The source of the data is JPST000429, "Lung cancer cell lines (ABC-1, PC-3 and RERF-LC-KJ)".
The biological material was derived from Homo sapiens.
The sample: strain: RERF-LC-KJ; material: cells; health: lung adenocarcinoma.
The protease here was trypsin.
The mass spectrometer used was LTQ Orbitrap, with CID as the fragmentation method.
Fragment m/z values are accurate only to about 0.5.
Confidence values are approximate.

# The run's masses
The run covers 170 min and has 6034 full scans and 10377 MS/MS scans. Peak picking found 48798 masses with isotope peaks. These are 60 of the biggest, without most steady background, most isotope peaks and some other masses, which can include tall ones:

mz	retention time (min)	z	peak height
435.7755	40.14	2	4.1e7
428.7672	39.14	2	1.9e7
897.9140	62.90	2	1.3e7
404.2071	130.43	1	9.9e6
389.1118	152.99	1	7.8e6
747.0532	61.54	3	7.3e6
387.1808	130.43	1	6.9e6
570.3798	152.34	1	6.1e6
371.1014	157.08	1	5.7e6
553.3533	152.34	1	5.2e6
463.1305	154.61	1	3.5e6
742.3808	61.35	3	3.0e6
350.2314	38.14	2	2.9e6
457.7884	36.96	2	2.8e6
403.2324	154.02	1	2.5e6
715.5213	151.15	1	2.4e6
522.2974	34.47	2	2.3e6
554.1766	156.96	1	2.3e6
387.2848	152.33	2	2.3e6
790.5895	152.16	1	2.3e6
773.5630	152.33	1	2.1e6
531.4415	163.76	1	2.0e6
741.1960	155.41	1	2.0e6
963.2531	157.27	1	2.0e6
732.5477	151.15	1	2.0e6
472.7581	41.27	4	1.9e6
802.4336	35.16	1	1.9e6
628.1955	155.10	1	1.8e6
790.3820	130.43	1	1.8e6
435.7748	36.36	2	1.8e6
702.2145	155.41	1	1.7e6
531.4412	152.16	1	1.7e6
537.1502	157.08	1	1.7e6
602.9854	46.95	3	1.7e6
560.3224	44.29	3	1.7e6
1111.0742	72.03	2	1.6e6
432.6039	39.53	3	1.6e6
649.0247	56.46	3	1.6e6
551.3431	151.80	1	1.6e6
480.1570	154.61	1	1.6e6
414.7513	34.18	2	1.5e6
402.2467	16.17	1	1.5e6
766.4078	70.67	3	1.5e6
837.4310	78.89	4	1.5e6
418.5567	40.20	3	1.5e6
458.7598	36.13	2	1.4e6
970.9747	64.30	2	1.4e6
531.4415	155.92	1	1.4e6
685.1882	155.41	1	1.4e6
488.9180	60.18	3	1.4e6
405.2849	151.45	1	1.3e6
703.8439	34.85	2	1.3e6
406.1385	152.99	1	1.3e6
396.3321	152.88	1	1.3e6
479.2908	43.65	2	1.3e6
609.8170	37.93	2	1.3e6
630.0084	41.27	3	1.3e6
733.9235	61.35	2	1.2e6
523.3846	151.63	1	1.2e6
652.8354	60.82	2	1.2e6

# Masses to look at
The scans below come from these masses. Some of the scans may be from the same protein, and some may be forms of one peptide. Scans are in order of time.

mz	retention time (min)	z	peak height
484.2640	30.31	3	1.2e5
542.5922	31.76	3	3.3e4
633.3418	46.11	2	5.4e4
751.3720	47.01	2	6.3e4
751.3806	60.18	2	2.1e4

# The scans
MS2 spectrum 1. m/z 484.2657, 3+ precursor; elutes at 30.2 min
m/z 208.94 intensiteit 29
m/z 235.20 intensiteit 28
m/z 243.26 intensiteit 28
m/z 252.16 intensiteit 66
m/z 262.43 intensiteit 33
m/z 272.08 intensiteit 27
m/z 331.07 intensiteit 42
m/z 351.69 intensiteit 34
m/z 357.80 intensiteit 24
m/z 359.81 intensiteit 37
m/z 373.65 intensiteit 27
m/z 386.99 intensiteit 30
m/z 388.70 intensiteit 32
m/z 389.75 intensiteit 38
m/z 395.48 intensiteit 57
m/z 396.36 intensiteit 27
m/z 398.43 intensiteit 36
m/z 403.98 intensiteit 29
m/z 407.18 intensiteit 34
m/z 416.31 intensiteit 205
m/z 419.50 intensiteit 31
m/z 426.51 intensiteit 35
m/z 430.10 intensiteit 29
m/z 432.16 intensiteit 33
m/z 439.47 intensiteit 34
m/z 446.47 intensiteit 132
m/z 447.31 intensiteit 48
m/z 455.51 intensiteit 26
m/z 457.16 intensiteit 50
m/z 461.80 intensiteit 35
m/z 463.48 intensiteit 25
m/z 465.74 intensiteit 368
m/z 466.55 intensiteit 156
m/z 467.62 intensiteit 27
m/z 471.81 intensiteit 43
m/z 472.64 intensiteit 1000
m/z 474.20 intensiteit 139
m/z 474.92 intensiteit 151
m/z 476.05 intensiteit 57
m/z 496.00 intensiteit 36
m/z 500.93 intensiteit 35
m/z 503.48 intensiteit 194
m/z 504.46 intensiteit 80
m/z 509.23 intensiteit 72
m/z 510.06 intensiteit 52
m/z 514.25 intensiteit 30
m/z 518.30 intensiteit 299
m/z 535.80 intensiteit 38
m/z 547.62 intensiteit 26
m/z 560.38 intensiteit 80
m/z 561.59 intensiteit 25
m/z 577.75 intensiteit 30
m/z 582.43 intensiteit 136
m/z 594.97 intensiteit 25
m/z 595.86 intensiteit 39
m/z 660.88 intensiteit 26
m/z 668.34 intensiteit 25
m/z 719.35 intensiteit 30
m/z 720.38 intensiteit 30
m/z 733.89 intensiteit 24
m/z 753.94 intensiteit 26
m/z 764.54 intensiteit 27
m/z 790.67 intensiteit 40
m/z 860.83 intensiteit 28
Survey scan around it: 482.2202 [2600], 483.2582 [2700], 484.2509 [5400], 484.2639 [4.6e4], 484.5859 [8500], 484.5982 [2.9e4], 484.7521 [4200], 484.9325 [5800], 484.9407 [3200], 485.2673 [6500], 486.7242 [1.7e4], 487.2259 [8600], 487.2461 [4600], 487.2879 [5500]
Assignments: 560.38 = y5, 582.43 = y11++, 790.67 = b8, 446.47 = b9++ +T, 416.31 = y3 or b4, 465.74 = b10-H2O++ or y9-H2O++, 474.92 = y9++ or b10++, 503.48 = y4 or b5, 518.30 = y10++ or b11++
Proposed sequence: VSTKSVSTTGSLQR
Match confidence: weak
Source protein: CLIP-associating protein 1 (CLASP1, Q7Z460), if the peptide is right

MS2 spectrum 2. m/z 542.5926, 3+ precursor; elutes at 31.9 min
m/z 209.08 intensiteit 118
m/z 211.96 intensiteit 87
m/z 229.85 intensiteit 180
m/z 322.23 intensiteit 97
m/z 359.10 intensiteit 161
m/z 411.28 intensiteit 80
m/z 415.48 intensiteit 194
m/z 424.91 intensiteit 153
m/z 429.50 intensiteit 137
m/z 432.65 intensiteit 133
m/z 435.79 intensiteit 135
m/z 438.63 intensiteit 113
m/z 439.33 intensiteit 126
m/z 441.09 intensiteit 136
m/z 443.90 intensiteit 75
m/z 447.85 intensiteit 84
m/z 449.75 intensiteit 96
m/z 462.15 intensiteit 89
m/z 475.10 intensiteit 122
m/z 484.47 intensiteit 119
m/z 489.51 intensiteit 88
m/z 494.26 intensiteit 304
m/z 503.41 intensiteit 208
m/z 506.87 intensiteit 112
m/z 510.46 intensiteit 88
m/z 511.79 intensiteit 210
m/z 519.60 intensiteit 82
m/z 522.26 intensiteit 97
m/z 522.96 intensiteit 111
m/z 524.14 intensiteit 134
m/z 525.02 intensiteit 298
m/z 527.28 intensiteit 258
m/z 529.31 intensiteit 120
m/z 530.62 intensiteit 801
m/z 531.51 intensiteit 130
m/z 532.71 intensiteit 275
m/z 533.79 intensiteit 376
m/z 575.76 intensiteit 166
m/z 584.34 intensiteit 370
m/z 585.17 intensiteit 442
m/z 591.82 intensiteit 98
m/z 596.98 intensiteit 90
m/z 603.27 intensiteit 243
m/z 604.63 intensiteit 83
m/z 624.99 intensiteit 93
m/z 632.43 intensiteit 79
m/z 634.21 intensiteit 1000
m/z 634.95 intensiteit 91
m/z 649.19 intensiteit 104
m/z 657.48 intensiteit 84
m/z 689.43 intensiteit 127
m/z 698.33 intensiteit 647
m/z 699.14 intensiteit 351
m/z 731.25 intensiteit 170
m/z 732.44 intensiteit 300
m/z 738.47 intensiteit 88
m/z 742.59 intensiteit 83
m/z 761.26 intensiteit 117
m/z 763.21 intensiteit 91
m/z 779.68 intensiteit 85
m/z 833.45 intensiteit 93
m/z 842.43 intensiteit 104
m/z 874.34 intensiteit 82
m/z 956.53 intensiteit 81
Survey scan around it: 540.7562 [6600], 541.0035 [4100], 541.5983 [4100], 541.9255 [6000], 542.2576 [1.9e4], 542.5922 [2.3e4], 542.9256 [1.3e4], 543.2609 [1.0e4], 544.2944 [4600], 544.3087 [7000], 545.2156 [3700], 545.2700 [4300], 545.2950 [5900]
Assignments: 475.10 = y4, 603.27 = y5 +Q, 732.44 = y6 +E, 527.28 = y9++ +HAL, 584.34 = y10++ +N, 634.21 = y11++ +V, 698.33 = y12++ +E, 359.10 = b3 +DNE, 511.79 = b9++, 211.96 = b2-H2O, 441.09 = b4-NH3
Proposed sequence: DNEVNHALEQQEAK with an M+1 precursor
Match confidence: very strong
Source protein: Myopalladin (MYPN, Q86TC9)

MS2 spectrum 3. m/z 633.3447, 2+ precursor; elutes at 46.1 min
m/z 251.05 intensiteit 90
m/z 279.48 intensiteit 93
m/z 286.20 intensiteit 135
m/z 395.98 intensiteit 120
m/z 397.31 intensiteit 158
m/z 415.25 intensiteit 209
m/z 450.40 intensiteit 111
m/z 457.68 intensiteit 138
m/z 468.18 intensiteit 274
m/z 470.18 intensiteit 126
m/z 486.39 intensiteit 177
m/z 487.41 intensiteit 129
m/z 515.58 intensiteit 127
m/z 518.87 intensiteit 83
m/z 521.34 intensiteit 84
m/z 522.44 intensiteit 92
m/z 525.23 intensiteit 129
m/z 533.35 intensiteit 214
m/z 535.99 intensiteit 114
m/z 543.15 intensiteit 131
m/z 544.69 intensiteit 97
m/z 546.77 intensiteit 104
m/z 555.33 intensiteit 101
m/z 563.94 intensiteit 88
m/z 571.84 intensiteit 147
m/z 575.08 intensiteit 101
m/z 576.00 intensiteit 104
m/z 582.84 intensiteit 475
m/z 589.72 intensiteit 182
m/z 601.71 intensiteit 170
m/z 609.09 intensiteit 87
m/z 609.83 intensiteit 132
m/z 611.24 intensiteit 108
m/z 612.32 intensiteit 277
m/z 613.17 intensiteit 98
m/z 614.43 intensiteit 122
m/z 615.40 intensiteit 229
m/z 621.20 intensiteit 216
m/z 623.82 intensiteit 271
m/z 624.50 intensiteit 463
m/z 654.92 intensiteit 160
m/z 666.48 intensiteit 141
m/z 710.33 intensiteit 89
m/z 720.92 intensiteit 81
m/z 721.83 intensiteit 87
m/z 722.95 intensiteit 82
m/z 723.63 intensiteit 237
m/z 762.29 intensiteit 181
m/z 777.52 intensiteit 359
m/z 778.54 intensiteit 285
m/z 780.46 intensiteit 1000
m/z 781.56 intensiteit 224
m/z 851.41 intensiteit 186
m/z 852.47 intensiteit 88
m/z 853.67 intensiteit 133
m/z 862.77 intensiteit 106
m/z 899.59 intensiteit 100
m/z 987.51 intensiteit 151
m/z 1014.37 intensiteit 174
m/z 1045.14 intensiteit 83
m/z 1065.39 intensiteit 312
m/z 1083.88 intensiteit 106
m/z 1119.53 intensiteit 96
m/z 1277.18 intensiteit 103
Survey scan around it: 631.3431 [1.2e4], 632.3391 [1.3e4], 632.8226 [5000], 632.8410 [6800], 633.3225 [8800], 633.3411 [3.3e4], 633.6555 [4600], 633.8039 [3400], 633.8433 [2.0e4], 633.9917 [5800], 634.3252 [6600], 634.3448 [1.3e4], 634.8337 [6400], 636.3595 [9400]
Assignments: 666.48 = y6, 780.46 = y8 +GG, 851.41 = y9 +A, 1065.39 = y11 +TL, 533.35 = y11++, 582.84 = y12++ +V, 415.25 = b4, 486.39 = b5 +A, 543.15 = b6 +G, 1119.53 = b12, 397.31 = b4-H2O, 468.18 = b5-H2O, 525.23 = b6-H2O, 624.50 = p-H2O++, 781.56 = y8 isotope, 852.47 = y9 isotope
Proposed sequence: TVTLAGGPSFTSK
Match confidence: very strong
Source protein: Endosome/lysosome-associated apoptosis and autophagy regulator 1 (ELAPOR1, Q6UXG2)

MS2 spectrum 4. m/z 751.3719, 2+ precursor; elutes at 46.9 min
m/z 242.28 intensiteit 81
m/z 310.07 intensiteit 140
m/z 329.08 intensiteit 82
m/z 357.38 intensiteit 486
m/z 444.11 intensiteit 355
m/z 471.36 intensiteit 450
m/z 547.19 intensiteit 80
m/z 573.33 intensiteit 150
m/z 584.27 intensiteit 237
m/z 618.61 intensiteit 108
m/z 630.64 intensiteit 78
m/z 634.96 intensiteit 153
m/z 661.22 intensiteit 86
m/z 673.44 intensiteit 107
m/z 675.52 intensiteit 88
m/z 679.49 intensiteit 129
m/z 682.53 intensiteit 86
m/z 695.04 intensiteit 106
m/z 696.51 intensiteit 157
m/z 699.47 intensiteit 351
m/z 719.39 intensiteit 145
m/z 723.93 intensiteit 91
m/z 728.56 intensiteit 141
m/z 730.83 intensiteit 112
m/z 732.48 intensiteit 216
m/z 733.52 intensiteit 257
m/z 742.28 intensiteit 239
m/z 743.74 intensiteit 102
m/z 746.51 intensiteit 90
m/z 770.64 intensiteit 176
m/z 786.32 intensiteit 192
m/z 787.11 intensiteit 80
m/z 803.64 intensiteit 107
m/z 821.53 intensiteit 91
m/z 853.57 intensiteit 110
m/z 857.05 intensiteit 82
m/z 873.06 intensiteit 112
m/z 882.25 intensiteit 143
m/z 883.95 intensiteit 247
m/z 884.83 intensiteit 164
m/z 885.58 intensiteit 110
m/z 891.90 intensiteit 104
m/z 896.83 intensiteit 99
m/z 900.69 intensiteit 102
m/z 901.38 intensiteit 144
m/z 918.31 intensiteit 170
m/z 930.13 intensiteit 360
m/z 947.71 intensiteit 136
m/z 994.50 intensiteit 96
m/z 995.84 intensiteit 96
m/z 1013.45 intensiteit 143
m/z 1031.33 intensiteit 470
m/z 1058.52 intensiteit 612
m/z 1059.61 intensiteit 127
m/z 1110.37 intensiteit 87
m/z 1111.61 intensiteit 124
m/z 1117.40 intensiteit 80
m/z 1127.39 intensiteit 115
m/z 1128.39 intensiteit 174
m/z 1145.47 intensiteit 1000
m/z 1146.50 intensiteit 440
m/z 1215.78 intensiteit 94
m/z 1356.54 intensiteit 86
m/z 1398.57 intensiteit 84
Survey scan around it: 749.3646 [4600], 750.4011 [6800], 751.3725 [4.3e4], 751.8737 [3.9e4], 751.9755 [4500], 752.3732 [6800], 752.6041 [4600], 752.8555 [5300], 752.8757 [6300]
Assignments: 357.38 = y3 +PIK, 444.11 = y4 +S, 573.33 = y5 +E, 918.31 = y8 +SEE, 1031.33 = y9 +L, 695.04 = y12++ +DQN, 471.36 = b4, 584.27 = b5 +L, 1058.52 = b9, 242.28 = y2-H2O, 1013.45 = y9-H2O, 1127.39 = b10-H2O, 329.08 = a3, 1117.40 = a10, 901.38 = y8-NH3 or a8, 1128.39 = b10-NH3 or y10-NH3, 1145.47 = y10 or b10, 742.28 = p-H2O++, 1059.61 = b9 isotope
Proposed sequence: LDQNLSEEESPIK
Match confidence: very strong
Source protein: Fibrous sheath-interacting protein 2 (FSIP2, Q5CZC0)

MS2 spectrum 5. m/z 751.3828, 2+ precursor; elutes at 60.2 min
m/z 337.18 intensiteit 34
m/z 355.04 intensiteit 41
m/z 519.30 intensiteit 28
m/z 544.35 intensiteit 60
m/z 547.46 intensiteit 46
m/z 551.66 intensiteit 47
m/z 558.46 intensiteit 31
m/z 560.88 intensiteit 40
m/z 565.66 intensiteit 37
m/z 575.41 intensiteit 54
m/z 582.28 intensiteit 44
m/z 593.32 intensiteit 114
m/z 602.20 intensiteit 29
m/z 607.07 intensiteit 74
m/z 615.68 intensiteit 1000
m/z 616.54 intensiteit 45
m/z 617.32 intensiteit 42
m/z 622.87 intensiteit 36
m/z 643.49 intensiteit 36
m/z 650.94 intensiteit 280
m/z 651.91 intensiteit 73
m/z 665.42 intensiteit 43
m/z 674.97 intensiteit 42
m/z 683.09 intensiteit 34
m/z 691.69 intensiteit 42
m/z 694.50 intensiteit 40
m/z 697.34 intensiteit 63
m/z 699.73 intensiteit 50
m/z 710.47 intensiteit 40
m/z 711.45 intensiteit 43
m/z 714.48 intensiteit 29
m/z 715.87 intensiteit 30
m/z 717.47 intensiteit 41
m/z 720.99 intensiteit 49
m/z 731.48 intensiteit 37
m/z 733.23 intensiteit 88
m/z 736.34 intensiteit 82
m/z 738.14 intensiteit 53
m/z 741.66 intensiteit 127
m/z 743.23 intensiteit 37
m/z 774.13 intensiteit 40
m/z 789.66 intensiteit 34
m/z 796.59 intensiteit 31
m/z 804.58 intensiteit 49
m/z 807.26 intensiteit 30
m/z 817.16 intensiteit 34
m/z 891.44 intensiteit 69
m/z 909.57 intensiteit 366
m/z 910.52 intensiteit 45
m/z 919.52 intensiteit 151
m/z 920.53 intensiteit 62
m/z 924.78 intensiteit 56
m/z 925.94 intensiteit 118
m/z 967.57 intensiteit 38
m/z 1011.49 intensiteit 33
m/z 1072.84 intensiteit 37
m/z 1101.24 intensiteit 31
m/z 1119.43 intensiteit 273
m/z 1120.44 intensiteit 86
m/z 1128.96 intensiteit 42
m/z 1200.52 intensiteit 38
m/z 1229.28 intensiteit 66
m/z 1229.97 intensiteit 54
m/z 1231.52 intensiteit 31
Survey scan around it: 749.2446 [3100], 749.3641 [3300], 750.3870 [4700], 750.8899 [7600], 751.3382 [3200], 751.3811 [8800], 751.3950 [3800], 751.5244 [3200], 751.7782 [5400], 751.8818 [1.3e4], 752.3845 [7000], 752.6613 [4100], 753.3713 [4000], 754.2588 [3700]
Assignments: no ion series assigned
Proposed sequence: none found

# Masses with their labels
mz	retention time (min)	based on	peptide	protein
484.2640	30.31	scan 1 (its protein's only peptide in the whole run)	VSTKSVSTTGSLQR (only a guess)	CLASP1, if the peptide is right (rests on one peptide)
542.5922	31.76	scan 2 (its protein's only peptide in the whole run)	DNEVNHALEQQEAK with an M+1 precursor	MYPN (rests on one peptide)
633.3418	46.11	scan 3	TVTLAGGPSFTSK	ELAPOR1
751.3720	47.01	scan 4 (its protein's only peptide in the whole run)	LDQNLSEEESPIK	FSIP2 (rests on one peptide)
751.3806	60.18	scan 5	unlabelled	-